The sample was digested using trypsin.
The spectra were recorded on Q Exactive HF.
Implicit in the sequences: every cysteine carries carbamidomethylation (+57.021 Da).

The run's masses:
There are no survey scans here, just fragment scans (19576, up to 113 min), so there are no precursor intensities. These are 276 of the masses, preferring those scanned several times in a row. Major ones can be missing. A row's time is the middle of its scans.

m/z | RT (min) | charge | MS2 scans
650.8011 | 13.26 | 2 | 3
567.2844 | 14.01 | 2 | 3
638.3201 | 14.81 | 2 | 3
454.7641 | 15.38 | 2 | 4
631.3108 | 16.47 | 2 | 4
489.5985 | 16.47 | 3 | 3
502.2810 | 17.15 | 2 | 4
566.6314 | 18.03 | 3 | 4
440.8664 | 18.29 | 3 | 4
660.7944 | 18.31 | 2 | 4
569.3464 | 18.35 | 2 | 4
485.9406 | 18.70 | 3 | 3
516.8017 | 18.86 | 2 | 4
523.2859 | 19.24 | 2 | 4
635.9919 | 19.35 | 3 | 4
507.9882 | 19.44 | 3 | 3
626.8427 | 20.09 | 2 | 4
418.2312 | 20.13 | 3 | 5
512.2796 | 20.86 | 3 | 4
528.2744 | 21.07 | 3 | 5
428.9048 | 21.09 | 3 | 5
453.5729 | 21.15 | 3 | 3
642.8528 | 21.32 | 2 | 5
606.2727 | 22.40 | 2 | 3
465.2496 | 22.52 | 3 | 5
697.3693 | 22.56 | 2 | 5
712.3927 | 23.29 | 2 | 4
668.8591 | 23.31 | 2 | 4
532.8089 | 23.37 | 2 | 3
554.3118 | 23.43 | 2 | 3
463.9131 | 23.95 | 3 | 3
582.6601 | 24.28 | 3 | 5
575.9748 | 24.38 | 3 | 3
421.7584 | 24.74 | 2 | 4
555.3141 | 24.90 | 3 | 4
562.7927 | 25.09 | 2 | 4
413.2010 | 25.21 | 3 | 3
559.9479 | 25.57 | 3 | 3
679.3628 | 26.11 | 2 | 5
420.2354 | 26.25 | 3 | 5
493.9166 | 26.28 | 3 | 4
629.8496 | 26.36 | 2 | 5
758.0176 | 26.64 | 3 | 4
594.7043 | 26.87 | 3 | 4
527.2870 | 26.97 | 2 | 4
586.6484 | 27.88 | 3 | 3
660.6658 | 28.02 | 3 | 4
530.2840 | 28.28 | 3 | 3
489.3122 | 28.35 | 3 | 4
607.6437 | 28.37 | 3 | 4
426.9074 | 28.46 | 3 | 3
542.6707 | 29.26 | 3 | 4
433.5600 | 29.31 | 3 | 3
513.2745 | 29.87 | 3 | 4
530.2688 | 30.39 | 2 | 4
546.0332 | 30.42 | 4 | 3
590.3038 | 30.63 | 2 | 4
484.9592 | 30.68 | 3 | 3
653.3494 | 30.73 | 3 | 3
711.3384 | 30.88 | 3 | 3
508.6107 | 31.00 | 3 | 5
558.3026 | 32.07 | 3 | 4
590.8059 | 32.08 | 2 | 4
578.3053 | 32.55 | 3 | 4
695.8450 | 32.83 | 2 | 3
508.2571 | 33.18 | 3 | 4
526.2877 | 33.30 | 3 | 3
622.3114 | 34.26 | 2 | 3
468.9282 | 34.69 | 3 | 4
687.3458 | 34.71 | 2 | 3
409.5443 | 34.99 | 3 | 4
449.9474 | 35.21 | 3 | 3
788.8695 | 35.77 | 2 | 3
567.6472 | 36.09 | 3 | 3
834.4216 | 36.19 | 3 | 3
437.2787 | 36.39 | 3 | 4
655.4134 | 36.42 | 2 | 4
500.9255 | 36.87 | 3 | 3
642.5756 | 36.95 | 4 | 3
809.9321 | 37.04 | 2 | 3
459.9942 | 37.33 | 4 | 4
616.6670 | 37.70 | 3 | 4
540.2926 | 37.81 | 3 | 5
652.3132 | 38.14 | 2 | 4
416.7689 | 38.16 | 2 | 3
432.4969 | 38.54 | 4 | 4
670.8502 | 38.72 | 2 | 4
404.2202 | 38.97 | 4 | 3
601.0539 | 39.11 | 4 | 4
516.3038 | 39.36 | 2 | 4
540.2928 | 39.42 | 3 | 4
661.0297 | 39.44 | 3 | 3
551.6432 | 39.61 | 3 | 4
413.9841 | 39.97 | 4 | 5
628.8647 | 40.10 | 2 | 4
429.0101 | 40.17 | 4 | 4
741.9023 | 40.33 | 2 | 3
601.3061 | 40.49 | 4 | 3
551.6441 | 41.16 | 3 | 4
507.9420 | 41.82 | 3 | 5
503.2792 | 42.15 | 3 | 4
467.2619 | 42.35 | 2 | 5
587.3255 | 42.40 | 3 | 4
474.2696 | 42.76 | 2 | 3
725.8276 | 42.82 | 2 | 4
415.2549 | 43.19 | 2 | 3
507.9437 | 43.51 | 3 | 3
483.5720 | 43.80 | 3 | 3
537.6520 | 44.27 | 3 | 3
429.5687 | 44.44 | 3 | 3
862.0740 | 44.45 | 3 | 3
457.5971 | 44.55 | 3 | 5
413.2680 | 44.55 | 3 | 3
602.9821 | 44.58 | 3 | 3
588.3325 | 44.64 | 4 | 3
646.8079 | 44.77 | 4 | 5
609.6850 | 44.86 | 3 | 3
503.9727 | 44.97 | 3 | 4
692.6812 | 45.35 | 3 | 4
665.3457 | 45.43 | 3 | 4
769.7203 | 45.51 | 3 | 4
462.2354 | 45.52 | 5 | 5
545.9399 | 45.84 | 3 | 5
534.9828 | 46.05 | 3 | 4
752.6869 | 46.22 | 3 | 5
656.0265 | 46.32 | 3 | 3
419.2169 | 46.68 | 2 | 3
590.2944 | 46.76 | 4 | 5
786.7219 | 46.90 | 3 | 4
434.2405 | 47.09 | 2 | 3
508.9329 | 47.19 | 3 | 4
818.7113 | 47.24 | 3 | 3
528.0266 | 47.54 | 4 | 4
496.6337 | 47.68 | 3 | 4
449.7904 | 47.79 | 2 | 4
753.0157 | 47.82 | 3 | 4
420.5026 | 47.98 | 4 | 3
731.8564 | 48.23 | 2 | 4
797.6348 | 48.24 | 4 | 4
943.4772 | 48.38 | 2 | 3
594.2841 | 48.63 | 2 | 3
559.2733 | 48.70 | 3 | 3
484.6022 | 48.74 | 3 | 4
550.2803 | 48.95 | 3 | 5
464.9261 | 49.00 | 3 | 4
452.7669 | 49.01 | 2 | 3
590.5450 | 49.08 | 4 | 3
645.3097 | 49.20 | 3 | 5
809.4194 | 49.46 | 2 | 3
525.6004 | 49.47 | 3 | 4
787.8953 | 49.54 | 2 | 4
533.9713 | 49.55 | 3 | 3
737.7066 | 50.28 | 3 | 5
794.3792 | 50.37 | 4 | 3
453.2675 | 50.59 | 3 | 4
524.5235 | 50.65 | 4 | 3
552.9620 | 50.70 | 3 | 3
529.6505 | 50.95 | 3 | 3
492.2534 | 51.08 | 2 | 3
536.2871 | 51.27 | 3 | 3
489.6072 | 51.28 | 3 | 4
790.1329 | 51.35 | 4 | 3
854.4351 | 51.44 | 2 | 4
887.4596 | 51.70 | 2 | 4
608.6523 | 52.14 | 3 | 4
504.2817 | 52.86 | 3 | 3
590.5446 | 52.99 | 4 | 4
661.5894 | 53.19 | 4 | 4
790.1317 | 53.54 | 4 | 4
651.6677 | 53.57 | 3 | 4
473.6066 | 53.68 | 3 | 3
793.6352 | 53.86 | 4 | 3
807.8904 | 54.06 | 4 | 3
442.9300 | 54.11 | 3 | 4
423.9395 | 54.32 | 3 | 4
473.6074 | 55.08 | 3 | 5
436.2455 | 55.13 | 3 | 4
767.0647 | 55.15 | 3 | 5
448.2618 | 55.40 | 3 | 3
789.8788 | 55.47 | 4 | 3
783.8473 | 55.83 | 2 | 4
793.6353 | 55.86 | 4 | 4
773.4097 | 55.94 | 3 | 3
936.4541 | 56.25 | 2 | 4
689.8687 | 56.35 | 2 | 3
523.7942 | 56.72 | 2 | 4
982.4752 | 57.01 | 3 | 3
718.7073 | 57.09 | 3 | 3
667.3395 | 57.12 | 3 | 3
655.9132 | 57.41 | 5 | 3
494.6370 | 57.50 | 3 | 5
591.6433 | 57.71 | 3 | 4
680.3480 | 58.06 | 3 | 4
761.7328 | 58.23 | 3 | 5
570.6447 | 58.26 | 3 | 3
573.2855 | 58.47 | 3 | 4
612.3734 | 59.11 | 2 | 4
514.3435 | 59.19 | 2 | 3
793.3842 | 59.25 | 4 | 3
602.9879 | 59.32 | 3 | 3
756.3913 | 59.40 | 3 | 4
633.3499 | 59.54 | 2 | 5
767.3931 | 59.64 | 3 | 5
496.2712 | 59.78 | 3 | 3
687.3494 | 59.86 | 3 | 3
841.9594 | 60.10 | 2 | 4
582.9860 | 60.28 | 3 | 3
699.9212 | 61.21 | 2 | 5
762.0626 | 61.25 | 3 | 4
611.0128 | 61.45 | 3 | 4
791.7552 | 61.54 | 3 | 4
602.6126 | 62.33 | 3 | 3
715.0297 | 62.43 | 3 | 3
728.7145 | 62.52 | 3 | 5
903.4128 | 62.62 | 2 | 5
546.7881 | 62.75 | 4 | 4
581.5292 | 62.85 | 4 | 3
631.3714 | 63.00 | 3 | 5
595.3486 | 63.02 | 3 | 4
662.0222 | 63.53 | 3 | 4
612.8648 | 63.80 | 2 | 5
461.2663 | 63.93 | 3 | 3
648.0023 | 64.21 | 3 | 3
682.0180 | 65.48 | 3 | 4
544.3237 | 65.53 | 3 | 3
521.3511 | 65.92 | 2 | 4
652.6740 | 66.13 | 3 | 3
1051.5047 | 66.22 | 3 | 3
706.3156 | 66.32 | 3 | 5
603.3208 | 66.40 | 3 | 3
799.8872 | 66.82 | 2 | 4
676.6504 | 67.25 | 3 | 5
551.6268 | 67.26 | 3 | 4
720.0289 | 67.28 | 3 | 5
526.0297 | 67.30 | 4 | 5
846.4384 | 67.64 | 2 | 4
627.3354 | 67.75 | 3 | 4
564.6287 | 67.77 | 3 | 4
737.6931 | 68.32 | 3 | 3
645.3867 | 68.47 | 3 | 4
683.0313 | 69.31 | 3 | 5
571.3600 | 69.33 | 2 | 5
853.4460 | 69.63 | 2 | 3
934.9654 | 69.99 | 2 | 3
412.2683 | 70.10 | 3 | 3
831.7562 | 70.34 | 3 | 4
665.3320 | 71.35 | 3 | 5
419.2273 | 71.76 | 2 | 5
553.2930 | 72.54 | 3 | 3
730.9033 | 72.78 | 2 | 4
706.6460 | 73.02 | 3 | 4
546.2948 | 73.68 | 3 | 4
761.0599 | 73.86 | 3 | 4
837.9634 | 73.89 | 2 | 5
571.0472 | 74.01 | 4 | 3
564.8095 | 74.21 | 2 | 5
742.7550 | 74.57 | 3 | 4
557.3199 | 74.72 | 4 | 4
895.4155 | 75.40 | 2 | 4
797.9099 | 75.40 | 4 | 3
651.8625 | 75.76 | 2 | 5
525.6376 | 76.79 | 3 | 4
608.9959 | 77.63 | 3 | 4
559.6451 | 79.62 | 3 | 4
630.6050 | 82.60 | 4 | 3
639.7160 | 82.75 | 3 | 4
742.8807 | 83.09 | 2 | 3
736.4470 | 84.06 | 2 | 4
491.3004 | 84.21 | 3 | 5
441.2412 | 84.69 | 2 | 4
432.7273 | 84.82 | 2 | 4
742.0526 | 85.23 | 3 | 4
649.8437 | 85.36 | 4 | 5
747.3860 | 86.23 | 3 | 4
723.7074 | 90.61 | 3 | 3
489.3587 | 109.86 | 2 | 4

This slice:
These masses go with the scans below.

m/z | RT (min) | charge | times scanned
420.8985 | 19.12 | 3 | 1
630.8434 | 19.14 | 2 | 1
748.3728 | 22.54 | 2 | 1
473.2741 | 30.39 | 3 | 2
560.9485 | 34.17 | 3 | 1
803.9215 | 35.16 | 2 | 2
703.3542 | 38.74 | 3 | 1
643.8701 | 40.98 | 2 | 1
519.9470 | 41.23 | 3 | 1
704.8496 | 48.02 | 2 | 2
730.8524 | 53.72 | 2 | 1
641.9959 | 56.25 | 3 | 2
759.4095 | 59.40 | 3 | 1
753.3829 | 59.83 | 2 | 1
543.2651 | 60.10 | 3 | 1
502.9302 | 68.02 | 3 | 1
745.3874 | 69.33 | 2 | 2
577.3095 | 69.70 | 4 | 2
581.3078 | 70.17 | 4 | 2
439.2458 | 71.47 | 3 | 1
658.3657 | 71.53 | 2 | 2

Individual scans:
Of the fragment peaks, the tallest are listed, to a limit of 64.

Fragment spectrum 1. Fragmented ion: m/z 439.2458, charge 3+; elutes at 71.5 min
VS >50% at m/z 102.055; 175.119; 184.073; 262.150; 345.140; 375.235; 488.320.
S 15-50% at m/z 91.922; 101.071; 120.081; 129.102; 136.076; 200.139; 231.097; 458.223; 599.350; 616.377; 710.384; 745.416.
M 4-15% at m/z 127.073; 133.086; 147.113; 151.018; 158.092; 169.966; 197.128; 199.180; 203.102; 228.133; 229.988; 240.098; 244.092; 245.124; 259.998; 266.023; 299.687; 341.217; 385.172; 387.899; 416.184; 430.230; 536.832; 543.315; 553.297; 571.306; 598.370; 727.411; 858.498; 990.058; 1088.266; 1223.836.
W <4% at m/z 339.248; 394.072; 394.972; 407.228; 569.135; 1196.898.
Likeliest peptide: TENLLEQLISR
Assignment confidence: very high, 99%
Ion assignments: 175.119 = y(1)+; 262.150 = y(2)+; 375.235 = y(3)+; 488.320 = y(4)+; 616.377 = y(5)+; 745.416 = y(6)+; 858.498 = y(7)+; 543.315 = y(9)++; 231.097 = b(2)+; 345.140 = b(3)+; 458.223 = b(4)+; 571.306 = b(5)+; 158.092 = y(1)-NH3+; 245.124 = y(2)-NH3+; 598.370 = y(5)-H2O+; 599.350 = y(5)-NH3+; 299.687 = y(5)-H2O++; 727.411 = y(6)-H2O+; 553.297 = b(5)-H2O+; 203.102 = a(2)+; 430.230 = a(4)+; 200.139 = int. NL-CO; 228.133 = int. NL; 244.092 = int. EN; 341.217 = int. NLL; 101.071 = imm(Q); 102.055 = imm(E)

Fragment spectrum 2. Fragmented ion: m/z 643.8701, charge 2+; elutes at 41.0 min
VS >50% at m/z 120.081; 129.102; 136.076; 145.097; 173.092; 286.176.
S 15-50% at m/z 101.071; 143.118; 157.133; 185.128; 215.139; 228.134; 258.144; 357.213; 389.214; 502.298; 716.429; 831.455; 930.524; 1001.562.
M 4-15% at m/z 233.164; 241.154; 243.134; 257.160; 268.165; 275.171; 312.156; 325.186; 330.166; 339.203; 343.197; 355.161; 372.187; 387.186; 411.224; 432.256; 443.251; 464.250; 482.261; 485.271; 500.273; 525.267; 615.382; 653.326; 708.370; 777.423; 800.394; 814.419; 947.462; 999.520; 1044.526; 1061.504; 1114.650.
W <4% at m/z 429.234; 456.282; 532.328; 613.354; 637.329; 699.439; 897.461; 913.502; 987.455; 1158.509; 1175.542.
Likeliest peptide: TAIAVDTIINQK
Assignment confidence: very high, 99%
Ion assignments: 275.171 = y(2)+; 389.214 = y(3)+; 502.298 = y(4)+; 615.382 = y(5)+; 716.429 = y(6)+; 831.455 = y(7)+; 930.524 = y(8)+; 1001.562 = y(9)+; 1114.650 = y(10)+; 173.092 = b(2)+; 286.176 = b(3)+; 357.213 = b(4)+; 456.282 = b(5)+; 129.102 = y(1)-H2O+; 257.160 = y(2)-H2O+; 258.144 = y(2)-NH3+; 372.187 = y(3)-NH3+; 485.271 = y(4)-NH3+; 913.502 = y(8)-NH3+; 268.165 = b(3)-H2O+; 339.203 = b(4)-H2O+; 145.097 = a(2)+; 157.133 = int. AI-CO; 185.128 = int. AI; 215.139 = int. TI; 228.134 = int. IN; 312.156 = int. DTI-H2O; 330.166 = int. DTI; 387.186 = int. AVDT; 429.234 = int. VDTI; 443.251 = int. DTII; 101.071 = imm(Q)

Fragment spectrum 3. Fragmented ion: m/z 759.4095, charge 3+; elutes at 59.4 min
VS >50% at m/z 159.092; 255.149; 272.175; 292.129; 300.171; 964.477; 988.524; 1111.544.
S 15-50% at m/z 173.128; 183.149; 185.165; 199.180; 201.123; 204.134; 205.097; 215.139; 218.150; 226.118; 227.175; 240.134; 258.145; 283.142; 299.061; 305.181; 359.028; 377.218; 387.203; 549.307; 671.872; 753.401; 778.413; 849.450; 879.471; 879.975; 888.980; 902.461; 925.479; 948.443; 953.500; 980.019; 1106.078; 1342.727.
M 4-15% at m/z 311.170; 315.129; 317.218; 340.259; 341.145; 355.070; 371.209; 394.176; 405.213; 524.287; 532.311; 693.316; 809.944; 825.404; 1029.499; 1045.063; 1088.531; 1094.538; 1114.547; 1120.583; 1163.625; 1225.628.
Likeliest peptide: WLAQGTIYPDRIESLNITGK with an M+1 precursor
Assignment confidence: very high, 99%
Ion assignments: 204.134 = y(2)+; 305.181 = y(3)+; 532.311 = y(5)+; 1342.727 = y(12)+; 671.872 = y(12)++; 753.401 = y(13)++; 809.944 = y(14)++; 888.980 = y(16)++; 988.524 = y(18)++; 1045.063 = y(19)++; 300.171 = b(2)+; 371.209 = b(3)+; 201.123 = y(4)-NH3++; 258.145 = y(5)-NH3++; 879.975 = y(16)-H2O++; 980.019 = y(18)-NH3++; 272.175 = a(2)+; 159.092 = imm(W)

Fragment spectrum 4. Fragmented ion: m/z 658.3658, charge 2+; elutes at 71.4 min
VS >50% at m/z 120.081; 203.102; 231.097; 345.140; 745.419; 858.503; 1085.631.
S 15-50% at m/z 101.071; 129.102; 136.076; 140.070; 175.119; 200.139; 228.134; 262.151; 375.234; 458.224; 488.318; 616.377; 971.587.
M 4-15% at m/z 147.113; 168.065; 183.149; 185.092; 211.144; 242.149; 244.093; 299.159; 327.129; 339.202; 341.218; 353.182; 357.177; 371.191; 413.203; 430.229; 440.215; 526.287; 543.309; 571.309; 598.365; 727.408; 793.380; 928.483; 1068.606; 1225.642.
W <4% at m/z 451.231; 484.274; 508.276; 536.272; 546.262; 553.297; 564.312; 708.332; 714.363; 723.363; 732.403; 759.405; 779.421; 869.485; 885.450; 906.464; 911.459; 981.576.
The same neutral mass as scan 1, at another charge and at about the same time. Shared peaks include scan 1's b(5)+, y(1)+, y(2)+, y(3)+, y(4)+, y(5)+, y(6)+ and y(7)+.
Likeliest peptide: TENLLEQLISR
Assignment confidence: very high, 99%
Ion assignments: 175.119 = y(1)+; 262.151 = y(2)+; 375.234 = y(3)+; 488.318 = y(4)+; 616.377 = y(5)+; 745.419 = y(6)+; 858.503 = y(7)+; 971.587 = y(8)+; 1085.631 = y(9)+; 231.097 = b(2)+; 345.140 = b(3)+; 458.224 = b(4)+; 571.309 = b(5)+; 598.365 = y(5)-H2O+; 727.408 = y(6)-H2O+; 1068.606 = y(9)-NH3+; 327.129 = b(3)-H2O+; 440.215 = b(4)-H2O+; 553.297 = b(5)-H2O+; 203.102 = a(2)+; 430.229 = a(4)+; 543.309 = a(5)+; 200.139 = int. NL-CO; 228.134 = int. NL; 242.149 = int. QL; 244.093 = int. EN; 341.218 = int. NLL; 353.182 = int. LEQ-H2O; 357.177 = int. ENL; 371.191 = int. LEQ; 484.274 = int. LLEQ; 101.071 = imm(Q)

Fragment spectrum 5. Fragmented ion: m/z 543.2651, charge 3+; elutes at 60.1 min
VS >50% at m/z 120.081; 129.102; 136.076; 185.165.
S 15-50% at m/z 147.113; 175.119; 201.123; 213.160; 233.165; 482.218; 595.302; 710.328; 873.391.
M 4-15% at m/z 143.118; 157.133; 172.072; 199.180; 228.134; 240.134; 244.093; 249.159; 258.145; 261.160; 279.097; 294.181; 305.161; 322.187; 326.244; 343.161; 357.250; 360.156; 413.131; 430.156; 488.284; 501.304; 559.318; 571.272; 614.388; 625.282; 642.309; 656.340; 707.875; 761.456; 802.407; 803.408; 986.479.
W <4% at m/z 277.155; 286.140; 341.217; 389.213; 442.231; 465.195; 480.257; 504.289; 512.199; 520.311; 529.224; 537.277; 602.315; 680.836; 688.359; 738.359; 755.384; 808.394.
Likeliest peptide: VIDNEALYDICFR
Assignment confidence: low, 50%
Alternatives: VLDNEALYDICFR (low, 50%)
Ion assignments for the first candidate: 175.119 = y(1)+; 322.187 = y(2)+; 482.218 = y(3)+; 595.302 = y(4)+; 710.328 = y(5)+; 873.391 = y(6)+; 986.479 = y(7)+; 213.160 = b(2)+; 442.231 = b(4)+; 571.272 = b(5)+; 642.309 = b(6)+; 305.161 = y(2)-NH3+; 465.195 = y(3)-NH3+; 625.282 = b(6)-NH3+; 738.359 = b(7)-NH3+; 185.165 = a(2)+; 244.093 = int. NE; 249.159 = int. LY-CO; 277.155 = int. LY; 279.097 = int. YD; 343.161 = int. IDN; 430.156 = int. DNEA; 120.081 = imm(F); 136.076 = imm(Y)

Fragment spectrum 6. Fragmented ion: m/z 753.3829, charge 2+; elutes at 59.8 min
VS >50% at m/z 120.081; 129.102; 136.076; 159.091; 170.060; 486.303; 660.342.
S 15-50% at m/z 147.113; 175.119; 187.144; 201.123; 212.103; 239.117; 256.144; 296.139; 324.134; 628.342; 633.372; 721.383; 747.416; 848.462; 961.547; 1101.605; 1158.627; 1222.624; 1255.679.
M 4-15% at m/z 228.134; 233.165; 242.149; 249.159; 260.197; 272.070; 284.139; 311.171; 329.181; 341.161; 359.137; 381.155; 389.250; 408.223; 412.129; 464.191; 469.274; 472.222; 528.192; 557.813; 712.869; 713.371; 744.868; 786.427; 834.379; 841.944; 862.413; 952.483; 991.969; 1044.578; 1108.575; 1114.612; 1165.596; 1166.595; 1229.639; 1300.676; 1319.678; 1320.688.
Likeliest peptide: WPGGM[Oxidation]LTNFPTIR
Assignment confidence: very high, 99%
Ion assignments: 175.119 = y(1)+; 389.250 = y(3)+; 486.303 = y(4)+; 633.372 = y(5)+; 747.416 = y(6)+; 848.462 = y(7)+; 961.547 = y(8)+; 1108.575 = y(9)+; 1165.596 = y(10)+; 1222.624 = y(11)+; 1319.678 = y(12)+; 660.342 = y(12)++; 284.139 = b(2)+; 341.161 = b(3)+; 469.274 = y(4)-NH3+; 1044.578 = y(9)-CH4SO+; 1101.605 = y(10)-CH4SO+; 1158.627 = y(11)-CH4SO+; 1255.679 = y(12)-CH4SO+; 628.342 = y(12)-CH4SO++; 256.144 = a(2)+; 721.383 = p-CH4SO++; 744.868 = p-NH3++; 212.103 = int. PGG; 311.171 = int. LTN-H2O; 329.181 = int. LTN; 359.137 = int. PGGM[Oxidation]; 472.222 = int. PGGM[Oxidation]L; 120.081 = imm(F); 159.091 = imm(W); 1320.688 = y(12)+ isotope

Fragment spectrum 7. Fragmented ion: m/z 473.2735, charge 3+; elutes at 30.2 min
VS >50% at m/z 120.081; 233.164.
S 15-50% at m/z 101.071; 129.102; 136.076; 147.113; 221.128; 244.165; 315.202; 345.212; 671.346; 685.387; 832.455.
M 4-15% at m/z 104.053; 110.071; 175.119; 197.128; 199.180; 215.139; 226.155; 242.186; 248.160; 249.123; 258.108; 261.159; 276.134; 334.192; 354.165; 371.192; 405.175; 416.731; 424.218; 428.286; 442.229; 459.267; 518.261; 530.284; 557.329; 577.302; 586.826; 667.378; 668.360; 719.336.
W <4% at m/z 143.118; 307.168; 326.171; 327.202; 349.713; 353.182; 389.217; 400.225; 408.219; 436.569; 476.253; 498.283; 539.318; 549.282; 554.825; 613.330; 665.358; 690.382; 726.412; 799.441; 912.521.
Likeliest peptide: LKQQDLLTMPTK with an M+2 precursor
Assignment confidence: high, 90%
Ion assignments: 147.113 = y(1)+; 248.160 = y(2)+; 345.212 = y(3)+; 476.253 = y(4)+; 577.302 = y(5)+; 690.382 = y(6)+; 242.186 = b(2)+; 613.330 = b(5)+; 307.168 = b(5)++; 726.412 = b(6)+; 129.102 = y(1)-H2O+; 327.202 = y(3)-H2O+; 101.071 = imm(Q); 104.053 = imm(M)

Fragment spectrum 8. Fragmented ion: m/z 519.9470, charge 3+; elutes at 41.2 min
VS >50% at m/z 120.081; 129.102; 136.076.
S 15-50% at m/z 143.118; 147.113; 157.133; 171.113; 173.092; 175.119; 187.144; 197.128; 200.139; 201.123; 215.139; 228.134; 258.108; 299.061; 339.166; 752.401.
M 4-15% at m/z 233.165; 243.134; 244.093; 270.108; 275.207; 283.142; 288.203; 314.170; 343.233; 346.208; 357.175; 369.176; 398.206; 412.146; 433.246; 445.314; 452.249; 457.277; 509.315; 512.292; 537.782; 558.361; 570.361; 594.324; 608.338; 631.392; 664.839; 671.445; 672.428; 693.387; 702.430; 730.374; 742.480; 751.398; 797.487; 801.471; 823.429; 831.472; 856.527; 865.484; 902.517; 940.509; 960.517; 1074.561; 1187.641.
Likeliest peptide: GAEIINEEAWGLKK
Assignment confidence: high, 90%
Ion assignments: 147.113 = y(1)+; 275.207 = y(2)+; 445.314 = y(4)+; 631.392 = y(5)+; 702.430 = y(6)+; 831.472 = y(7)+; 960.517 = y(8)+; 1074.561 = y(9)+; 537.782 = y(9)++; 1187.641 = y(10)+; 594.324 = y(10)++; 258.108 = b(3)+; 129.102 = y(1)-H2O+

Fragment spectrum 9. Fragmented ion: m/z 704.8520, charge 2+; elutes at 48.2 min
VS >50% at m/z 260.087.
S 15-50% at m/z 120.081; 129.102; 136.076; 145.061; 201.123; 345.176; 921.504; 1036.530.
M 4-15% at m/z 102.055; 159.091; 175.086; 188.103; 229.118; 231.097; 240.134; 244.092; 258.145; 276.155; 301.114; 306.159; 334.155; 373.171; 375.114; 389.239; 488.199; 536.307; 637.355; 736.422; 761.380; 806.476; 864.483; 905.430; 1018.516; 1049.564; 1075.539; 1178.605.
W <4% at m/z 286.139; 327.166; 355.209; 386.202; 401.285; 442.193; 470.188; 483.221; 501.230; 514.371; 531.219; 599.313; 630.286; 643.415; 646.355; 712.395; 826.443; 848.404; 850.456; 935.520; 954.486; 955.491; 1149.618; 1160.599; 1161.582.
Likeliest peptide: SGDIDGGAVTFLEK
Assignment confidence: very high, 99%
Ion assignments: 276.155 = y(2)+; 389.239 = y(3)+; 536.307 = y(4)+; 637.355 = y(5)+; 736.422 = y(6)+; 864.483 = y(8)+; 921.504 = y(9)+; 1036.530 = y(10)+; 1149.618 = y(11)+; 145.061 = b(2)+; 260.087 = b(3)+; 373.171 = b(4)+; 488.199 = b(5)+; 129.102 = y(1)-H2O+; 258.145 = y(2)-H2O+; 1018.516 = y(10)-H2O+; 470.188 = b(5)-H2O+; 345.176 = a(4)+; 201.123 = int. VT; 229.118 = int. DI; 286.139 = int. GDI; 301.114 = int. DGGA; 102.055 = imm(E); 120.081 = imm(F)

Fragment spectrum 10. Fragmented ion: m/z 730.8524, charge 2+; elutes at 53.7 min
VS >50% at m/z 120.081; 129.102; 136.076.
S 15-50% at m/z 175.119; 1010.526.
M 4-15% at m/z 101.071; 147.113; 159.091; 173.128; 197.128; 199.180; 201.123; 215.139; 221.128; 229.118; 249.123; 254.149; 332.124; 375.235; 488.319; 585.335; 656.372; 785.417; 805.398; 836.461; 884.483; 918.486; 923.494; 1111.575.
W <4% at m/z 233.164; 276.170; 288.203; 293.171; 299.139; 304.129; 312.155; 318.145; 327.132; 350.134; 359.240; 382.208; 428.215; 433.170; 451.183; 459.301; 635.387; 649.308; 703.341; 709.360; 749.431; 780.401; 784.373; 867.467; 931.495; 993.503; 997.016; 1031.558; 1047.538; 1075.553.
Likeliest peptide: DSFTSSSNFISIR
Assignment confidence: very high, 99%
Ion assignments: 175.119 = y(1)+; 288.203 = y(2)+; 375.235 = y(3)+; 488.319 = y(4)+; 635.387 = y(5)+; 749.431 = y(6)+; 836.461 = y(7)+; 923.494 = y(8)+; 1010.526 = y(9)+; 1111.575 = y(10)+; 350.134 = b(3)+; 451.183 = b(4)+; 993.503 = y(9)-NH3+; 332.124 = b(3)-H2O+; 433.170 = b(4)-H2O+; 173.128 = int. IS-CO; 201.123 = int. IS; 221.128 = int. FT-CO; 249.123 = int. FT; 120.081 = imm(F)

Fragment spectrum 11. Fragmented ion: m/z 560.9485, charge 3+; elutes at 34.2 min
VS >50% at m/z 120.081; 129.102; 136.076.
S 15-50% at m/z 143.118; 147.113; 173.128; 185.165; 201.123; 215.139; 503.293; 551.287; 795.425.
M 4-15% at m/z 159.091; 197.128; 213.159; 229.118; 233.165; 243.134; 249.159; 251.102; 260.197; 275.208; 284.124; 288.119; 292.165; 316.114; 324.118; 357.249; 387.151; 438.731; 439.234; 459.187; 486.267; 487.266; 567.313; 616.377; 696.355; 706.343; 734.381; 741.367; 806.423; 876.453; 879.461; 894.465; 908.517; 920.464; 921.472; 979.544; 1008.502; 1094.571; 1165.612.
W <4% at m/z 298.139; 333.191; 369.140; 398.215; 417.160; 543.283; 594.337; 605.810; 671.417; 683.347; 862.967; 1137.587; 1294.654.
Likeliest peptide: VTDAEADALVEEYKK
Assignment confidence: very high, 99%
Ion assignments: 147.113 = y(1)+; 275.208 = y(2)+; 567.313 = y(4)+; 696.355 = y(5)+; 795.425 = y(6)+; 398.215 = y(6)++; 979.544 = y(8)+; 1094.571 = y(9)+; 1165.612 = y(10)+; 1294.654 = y(11)+; 683.347 = y(12)++; 201.123 = b(2)+; 129.102 = y(1)-H2O+; 298.139 = b(3)-H2O+; 173.128 = a(2)+; 288.119 = int. TDA; 316.114 = int. DAE; 387.151 = int. DAEA; 417.160 = int. TDAE; 136.076 = imm(Y)

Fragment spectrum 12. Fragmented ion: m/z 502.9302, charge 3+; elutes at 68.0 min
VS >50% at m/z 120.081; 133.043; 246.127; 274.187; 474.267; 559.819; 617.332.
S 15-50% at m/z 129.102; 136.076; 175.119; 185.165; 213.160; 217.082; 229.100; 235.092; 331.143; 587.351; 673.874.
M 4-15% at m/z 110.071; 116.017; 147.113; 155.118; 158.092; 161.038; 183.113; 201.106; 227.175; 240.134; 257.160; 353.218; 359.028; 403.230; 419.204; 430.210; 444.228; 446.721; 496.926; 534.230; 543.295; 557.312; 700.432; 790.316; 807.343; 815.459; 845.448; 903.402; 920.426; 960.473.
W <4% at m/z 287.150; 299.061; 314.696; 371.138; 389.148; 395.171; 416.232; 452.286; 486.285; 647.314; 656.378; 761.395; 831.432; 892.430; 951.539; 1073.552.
Likeliest peptide: CLDFRDLIAEVR
Assignment confidence: very high, 99%
Ion assignments: 175.119 = y(1)+; 274.187 = y(2)+; 403.230 = y(3)+; 474.267 = y(4)+; 587.351 = y(5)+; 700.432 = y(6)+; 815.459 = y(7)+; 486.285 = y(8)++; 559.819 = y(9)++; 617.332 = y(10)++; 673.874 = y(11)++; 389.148 = b(3)+; 807.343 = b(6)+; 920.426 = b(7)+; 158.092 = y(1)-NH3+; 257.160 = y(2)-NH3+; 371.138 = b(3)-H2O+; 790.316 = b(6)-NH3+; 395.171 = b(6)-H2O++; 903.402 = b(7)-NH3+; 133.043 = a(1)+; 246.127 = a(2)+; 892.430 = a(7)+; 496.926 = p-H2O+++; 227.175 = int. LI; 419.204 = int. DFR; 534.230 = int. DFRD; 120.081 = imm(F)

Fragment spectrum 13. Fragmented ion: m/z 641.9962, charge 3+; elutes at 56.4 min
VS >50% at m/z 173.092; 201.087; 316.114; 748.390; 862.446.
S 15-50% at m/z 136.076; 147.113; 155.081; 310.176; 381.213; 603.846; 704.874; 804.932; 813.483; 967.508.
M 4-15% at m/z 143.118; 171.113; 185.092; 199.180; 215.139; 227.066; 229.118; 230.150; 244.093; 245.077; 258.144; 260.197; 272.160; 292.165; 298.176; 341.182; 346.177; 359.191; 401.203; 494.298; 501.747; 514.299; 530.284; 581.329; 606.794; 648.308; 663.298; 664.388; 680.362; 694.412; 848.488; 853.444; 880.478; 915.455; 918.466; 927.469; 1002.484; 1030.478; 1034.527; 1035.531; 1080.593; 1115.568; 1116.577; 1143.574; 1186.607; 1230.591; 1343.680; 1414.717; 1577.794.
Likeliest peptide: none found

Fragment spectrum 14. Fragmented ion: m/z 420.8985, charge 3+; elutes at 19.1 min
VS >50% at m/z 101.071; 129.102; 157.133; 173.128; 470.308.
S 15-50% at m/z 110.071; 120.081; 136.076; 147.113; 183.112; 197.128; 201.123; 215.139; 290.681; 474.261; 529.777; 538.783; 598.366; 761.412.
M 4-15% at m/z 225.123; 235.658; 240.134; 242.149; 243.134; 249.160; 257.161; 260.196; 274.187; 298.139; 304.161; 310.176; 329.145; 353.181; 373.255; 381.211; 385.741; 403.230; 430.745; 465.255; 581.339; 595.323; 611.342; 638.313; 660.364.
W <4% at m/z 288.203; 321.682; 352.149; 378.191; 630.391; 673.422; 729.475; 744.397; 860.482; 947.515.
Likeliest peptide: ALESVTEKVER
Assignment confidence: very high, 99%
Ion assignments: 304.161 = y(2)+; 403.230 = y(3)+; 660.364 = y(5)+; 761.412 = y(6)+; 381.211 = y(6)++; 860.482 = y(7)+; 430.745 = y(7)++; 947.515 = y(8)+; 474.261 = y(8)++; 538.783 = y(9)++; 595.323 = y(10)++; 257.161 = y(4)-H2O++; 321.682 = y(5)-H2O++; 465.255 = y(8)-H2O++; 529.777 = y(9)-H2O++; 157.133 = a(2)+

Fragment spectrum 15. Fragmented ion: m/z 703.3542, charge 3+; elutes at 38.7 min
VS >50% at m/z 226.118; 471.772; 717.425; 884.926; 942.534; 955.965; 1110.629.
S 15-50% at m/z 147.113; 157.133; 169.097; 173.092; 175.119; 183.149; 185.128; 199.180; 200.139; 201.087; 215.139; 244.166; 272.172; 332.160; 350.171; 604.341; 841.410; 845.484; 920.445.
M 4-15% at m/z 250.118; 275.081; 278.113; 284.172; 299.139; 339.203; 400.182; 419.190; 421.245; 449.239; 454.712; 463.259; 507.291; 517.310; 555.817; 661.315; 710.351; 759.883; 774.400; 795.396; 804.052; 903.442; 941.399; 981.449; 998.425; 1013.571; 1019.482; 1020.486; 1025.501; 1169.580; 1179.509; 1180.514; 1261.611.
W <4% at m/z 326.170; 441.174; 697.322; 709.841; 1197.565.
Likeliest peptide: VSYVSSGSCAPAPQLSTQIR
Assignment confidence: very high, 99%
Ion assignments: 175.119 = y(1)+; 517.310 = y(4)+; 604.341 = y(5)+; 717.425 = y(6)+; 845.484 = y(7)+; 942.534 = y(8)+; 471.772 = y(8)++; 1013.571 = y(9)+; 507.291 = y(9)++; 1110.629 = y(10)+; 555.817 = y(10)++; 350.171 = b(3)+; 449.239 = b(4)+; 998.425 = b(10)+; 463.259 = y(8)-NH3++; 169.097 = b(2)-H2O+; 332.160 = b(3)-H2O+; 421.245 = a(4)+; 226.118 = int. PQ; 339.203 = int. PQL

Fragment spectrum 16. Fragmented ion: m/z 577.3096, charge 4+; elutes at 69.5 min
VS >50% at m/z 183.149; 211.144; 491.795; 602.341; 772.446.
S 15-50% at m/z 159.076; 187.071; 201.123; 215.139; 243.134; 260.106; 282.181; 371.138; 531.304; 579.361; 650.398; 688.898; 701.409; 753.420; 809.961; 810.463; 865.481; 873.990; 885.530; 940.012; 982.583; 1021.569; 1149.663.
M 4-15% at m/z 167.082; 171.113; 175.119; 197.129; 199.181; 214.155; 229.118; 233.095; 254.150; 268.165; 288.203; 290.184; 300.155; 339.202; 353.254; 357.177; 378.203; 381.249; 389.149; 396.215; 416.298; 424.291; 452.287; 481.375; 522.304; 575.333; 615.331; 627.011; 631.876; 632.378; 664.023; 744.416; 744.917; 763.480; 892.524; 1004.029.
Likeliest peptide: ADLEMQIENLKEELAYLRK
Assignment confidence: very high, 99%
Ion assignments: 416.298 = y(3)+; 579.361 = y(4)+; 290.184 = y(4)++; 650.398 = y(5)+; 763.480 = y(6)+; 892.524 = y(7)+; 1021.569 = y(8)+; 1149.663 = y(9)+; 575.333 = y(9)++; 631.876 = y(10)++; 688.898 = y(11)++; 753.420 = y(12)++; 809.961 = y(13)++; 873.990 = y(14)++; 1004.029 = y(16)++; 187.071 = b(2)+; 300.155 = b(3)+; 744.416 = y(12)-H2O++; 865.481 = y(14)-NH3++; 159.076 = a(2)+; 357.177 = int. IEN; 371.138 = int. EMQ-H2O; 389.149 = int. EMQ; 632.378 = y(10)++ isotope; 744.917 = y(12)-H2O++ isotope; 810.463 = y(13)++ isotope

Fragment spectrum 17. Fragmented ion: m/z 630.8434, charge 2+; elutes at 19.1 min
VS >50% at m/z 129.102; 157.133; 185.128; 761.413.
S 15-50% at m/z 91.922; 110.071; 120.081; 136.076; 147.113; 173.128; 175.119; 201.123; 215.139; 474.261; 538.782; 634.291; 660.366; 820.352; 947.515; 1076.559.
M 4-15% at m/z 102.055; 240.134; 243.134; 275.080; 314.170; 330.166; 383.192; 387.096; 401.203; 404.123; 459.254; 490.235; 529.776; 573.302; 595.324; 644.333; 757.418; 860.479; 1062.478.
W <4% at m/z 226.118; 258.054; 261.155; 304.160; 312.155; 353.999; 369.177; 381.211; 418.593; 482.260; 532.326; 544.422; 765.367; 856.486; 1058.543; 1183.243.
The same neutral mass as scan 14, in a different charge state and at about the same time. Recurring here: that scan's y(5)+, y(6)+, y(6)++, y(7)+, y(8)+, y(8)++, y(9)++ and y(10)++.
Likeliest peptide: ALESVTEKVER
Assignment confidence: very high, 99%
Ion assignments: 175.119 = y(1)+; 304.160 = y(2)+; 660.366 = y(5)+; 761.413 = y(6)+; 381.211 = y(6)++; 860.479 = y(7)+; 947.515 = y(8)+; 474.261 = y(8)++; 1076.559 = y(9)+; 538.782 = y(9)++; 595.324 = y(10)++; 185.128 = b(2)+; 314.170 = b(3)+; 401.203 = b(4)+; 1058.543 = y(9)-H2O+; 529.776 = y(9)-H2O++; 383.192 = b(4)-H2O+; 482.260 = b(5)-H2O+; 157.133 = a(2)+; 215.139 = int. LE-CO; 243.134 = int. LE; 312.155 = int. LES-H2O; 330.166 = int. LES; 102.055 = imm(E)
Probably co-isolated: SLLEGEGSSGGGGR/2 at m/z 631.80, with 201.123 = b(2)+; 490.235 = y(6)+; 634.291 = y(8)+; 820.352 = y(10)+; 1062.478 = y(12)+

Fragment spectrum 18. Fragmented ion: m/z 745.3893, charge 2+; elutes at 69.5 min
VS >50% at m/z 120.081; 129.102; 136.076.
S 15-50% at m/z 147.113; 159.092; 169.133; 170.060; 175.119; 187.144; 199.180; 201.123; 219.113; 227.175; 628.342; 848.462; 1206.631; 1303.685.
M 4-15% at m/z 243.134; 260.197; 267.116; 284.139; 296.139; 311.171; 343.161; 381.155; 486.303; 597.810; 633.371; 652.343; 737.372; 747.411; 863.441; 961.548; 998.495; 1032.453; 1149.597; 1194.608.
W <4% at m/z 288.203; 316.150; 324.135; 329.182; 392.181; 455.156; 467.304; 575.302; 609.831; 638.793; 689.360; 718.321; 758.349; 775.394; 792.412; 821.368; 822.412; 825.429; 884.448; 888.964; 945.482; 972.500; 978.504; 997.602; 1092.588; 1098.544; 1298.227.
Compared with scan 6, this peptide measures about 15.99 Da lighter. The peaks in common include that scan's b(2)+, y(1)+, y(4)+, y(5)+, y(6)+, y(7)+ and y(8)+. Moved by the same mass, divided by the ion's charge: scan 6's y(9)+ to 1092.588, y(10)+ to 1149.597, y(11)+ to 1206.631, y(12)+ to 1303.685, y(12)++ to 652.343.
Likeliest peptide: WPGGMLTNFPTIR
Assignment confidence: very high, 99%
Ion assignments: 175.119 = y(1)+; 288.203 = y(2)+; 486.303 = y(4)+; 633.371 = y(5)+; 747.411 = y(6)+; 848.462 = y(7)+; 961.548 = y(8)+; 1092.588 = y(9)+; 1149.597 = y(10)+; 575.302 = y(10)++; 1206.631 = y(11)+; 1303.685 = y(12)+; 652.343 = y(12)++; 284.139 = b(2)+; 311.171 = int. LTN-H2O; 329.182 = int. LTN; 120.081 = imm(F); 159.092 = imm(W)

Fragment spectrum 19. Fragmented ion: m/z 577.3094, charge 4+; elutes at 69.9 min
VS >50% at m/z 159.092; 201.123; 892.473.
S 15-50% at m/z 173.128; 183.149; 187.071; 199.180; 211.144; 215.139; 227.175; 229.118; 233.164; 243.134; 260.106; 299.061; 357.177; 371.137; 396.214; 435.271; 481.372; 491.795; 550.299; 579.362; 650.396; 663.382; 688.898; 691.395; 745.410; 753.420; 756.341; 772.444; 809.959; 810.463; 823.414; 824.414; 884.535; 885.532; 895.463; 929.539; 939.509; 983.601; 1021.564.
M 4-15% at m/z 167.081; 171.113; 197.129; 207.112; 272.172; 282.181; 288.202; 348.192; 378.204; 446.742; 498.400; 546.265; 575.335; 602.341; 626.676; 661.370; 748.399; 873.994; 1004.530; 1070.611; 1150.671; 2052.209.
Same precursor as scan 16 and at about the same time. Shared peaks include scan 16's y(4)+, y(5)+, y(8)+, y(9)++, y(11)++, y(12)++, y(13)++ and y(14)++.
Likeliest peptide: ADLEMQIENLKEELAYLRK
Assignment confidence: high, 90%
Ion assignments: 579.362 = y(4)+; 650.396 = y(5)+; 1021.564 = y(8)+; 575.335 = y(9)++; 688.898 = y(11)++; 753.420 = y(12)++; 809.959 = y(13)++; 873.994 = y(14)++; 939.509 = y(15)++; 626.676 = y(15)+++; 187.071 = b(2)+; 1004.530 = y(8)-NH3+; 810.463 = y(13)++ isotope

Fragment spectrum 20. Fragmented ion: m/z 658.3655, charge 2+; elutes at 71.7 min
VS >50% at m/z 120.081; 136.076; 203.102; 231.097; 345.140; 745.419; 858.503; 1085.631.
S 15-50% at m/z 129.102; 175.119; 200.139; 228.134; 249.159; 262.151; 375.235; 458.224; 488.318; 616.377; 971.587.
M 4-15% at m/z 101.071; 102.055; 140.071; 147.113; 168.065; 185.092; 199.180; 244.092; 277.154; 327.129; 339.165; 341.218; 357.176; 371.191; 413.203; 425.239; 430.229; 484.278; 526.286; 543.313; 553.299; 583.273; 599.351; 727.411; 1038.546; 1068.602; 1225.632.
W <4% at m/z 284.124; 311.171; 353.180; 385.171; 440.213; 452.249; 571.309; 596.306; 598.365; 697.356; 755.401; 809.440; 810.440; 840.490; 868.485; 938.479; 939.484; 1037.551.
Same precursor as scan 4 and at about the same time. Shared peaks include scan 4's y(2)+, y(3)+, y(4)+, y(5)+, y(6)+, y(7)+, y(8)+ and y(9)+.
Likeliest peptide: TENLLEQLISR
Assignment confidence: very high, 99%
Ion assignments: 175.119 = y(1)+; 262.151 = y(2)+; 375.235 = y(3)+; 488.318 = y(4)+; 616.377 = y(5)+; 745.419 = y(6)+; 858.503 = y(7)+; 971.587 = y(8)+; 1085.631 = y(9)+; 543.313 = y(9)++; 231.097 = b(2)+; 345.140 = b(3)+; 458.224 = b(4)+; 571.309 = b(5)+; 598.365 = y(5)-H2O+; 599.351 = y(5)-NH3+; 727.411 = y(6)-H2O+; 840.490 = y(7)-H2O+; 1068.602 = y(9)-NH3+; 327.129 = b(3)-H2O+; 440.213 = b(4)-H2O+; 553.299 = b(5)-H2O+; 1037.551 = b(9)-NH3+; 203.102 = a(2)+; 430.229 = a(4)+; 200.139 = int. NL-CO; 228.134 = int. NL; 244.092 = int. EN; 339.165 = int. ENL-H2O; 341.218 = int. NLL; 353.180 = int. LEQ-H2O; 357.176 = int. ENL; 371.191 = int. LEQ; 484.278 = int. LLEQ; 101.071 = imm(Q); 102.055 = imm(E)

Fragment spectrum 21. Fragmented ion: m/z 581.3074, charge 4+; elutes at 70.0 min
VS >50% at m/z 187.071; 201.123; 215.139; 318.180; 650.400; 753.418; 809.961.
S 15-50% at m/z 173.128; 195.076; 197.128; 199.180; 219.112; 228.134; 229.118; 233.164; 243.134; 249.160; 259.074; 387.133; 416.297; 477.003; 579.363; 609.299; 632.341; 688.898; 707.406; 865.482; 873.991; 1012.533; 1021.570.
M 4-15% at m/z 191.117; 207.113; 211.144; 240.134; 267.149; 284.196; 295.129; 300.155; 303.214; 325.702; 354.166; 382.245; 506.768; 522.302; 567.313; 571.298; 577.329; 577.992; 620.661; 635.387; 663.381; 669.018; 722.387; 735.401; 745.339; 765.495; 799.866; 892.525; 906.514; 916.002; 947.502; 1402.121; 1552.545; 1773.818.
Relative to scan 16, this peptide measures about 15.99 Da heavier. The peaks in common include scan 16's y(4)+, y(5)+, y(7)+, y(8)+, y(11)++, y(12)++, y(13)++ and y(14)++.
Likeliest peptide: ADLEM[Oxidation]QIENLKEELAYLRK
Assignment confidence: very high, 99%
Ion assignments: 303.214 = y(2)+; 416.297 = y(3)+; 579.363 = y(4)+; 650.400 = y(5)+; 325.702 = y(5)++; 382.245 = y(6)++; 892.525 = y(7)+; 1021.570 = y(8)+; 688.898 = y(11)++; 753.418 = y(12)++; 809.961 = y(13)++; 873.991 = y(14)++; 947.502 = y(15)++; 187.071 = b(2)+; 300.155 = b(3)+; 865.482 = y(14)-NH3++

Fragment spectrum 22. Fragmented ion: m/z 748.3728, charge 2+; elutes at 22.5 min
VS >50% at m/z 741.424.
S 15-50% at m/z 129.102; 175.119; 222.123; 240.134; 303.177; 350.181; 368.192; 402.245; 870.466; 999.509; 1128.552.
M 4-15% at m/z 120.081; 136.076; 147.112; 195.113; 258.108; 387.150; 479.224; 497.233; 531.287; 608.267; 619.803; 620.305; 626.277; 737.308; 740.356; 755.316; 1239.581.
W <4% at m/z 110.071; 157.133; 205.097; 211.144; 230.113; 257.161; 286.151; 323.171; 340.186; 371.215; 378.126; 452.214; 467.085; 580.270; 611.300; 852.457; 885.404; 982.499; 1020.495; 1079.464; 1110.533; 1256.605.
Likeliest peptide: [Gln->pyro-Glu]-QKQEEEPLEVQR
Assignment confidence: very high, 99%
Ion assignments: 175.119 = y(1)+; 303.177 = y(2)+; 402.245 = y(3)+; 531.287 = y(4)+; 741.424 = y(6)+; 371.215 = y(6)++; 870.466 = y(7)+; 999.509 = y(8)+; 1128.552 = y(9)+; 1256.605 = y(10)+; 240.134 = b(2)+; 368.192 = b(3)+; 497.233 = b(4)+; 626.277 = b(5)+; 755.316 = b(6)+; 286.151 = y(2)-NH3+; 852.457 = y(7)-H2O+; 1110.533 = y(9)-H2O+; 1239.581 = y(10)-NH3+; 619.803 = y(10)-H2O++; 222.123 = b(2)-H2O+; 350.181 = b(3)-H2O+; 479.224 = b(4)-H2O+; 608.267 = b(5)-H2O+; 737.308 = b(6)-H2O+; 211.144 = int. PL; 230.113 = int. QE-CO; 257.161 = int. KQ; 258.108 = int. QE; 340.186 = int. EPL; 387.150 = int. QEE; 620.305 = y(10)-H2O++ isotope

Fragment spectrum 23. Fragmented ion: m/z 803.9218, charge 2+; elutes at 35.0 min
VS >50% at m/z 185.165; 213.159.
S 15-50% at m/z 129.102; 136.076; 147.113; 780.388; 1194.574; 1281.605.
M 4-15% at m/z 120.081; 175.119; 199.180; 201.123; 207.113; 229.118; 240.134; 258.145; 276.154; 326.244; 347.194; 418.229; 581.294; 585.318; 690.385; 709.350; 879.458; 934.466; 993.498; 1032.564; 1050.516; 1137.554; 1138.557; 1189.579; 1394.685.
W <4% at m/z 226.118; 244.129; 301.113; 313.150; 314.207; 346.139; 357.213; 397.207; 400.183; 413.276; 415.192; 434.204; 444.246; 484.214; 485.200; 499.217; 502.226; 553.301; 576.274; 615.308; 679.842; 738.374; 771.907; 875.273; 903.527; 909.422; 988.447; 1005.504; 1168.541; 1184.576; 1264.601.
Likeliest peptide: VLISGSGNVAQYAAEK
Assignment confidence: high, 90%
Ion assignments: 147.113 = y(1)+; 276.154 = y(2)+; 347.194 = y(3)+; 418.229 = y(4)+; 581.294 = y(5)+; 709.350 = y(6)+; 780.388 = y(7)+; 879.458 = y(8)+; 993.498 = y(9)+; 1050.516 = y(10)+; 1137.554 = y(11)+; 1194.574 = y(12)+; 1281.605 = y(13)+; 1394.685 = y(14)+; 213.159 = b(2)+; 326.244 = b(3)+; 413.276 = b(4)+; 129.102 = y(1)-H2O+; 258.145 = y(2)-H2O+; 185.165 = a(2)+; 201.123 = int. IS; 314.207 = int. LIS; 434.204 = int. AQYA; 136.076 = imm(Y); 1138.557 = y(11)+ isotope

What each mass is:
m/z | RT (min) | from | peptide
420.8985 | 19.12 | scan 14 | ALESVTEKVER
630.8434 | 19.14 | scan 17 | ALESVTEKVER
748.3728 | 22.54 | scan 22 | [Gln->pyro-Glu]-QKQEEEPLEVQR
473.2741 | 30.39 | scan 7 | LKQQDLLTMPTK with an M+2 precursor
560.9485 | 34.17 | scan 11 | VTDAEADALVEEYKK
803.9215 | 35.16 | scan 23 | VLISGSGNVAQYAAEK
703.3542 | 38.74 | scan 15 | VSYVSSGSCAPAPQLSTQIR
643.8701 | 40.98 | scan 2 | TAIAVDTIINQK
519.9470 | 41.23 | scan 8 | GAEIINEEAWGLKK
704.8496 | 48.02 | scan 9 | SGDIDGGAVTFLEK
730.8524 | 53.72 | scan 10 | DSFTSSSNFISIR
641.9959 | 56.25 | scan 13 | unknown
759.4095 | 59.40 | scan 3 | WLAQGTIYPDRIESLNITGK with an M+1 precursor
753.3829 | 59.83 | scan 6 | WPGGM[Oxidation]LTNFPTIR
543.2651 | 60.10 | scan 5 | VIDNEALYDICFR (I or L uncertain)
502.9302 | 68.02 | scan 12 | CLDFRDLIAEVR
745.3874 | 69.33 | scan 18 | WPGGMLTNFPTIR
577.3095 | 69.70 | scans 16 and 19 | ADLEMQIENLKEELAYLRK
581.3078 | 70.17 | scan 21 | ADLEM[Oxidation]QIENLKEELAYLRK
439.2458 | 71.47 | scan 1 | TENLLEQLISR
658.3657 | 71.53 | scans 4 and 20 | TENLLEQLISR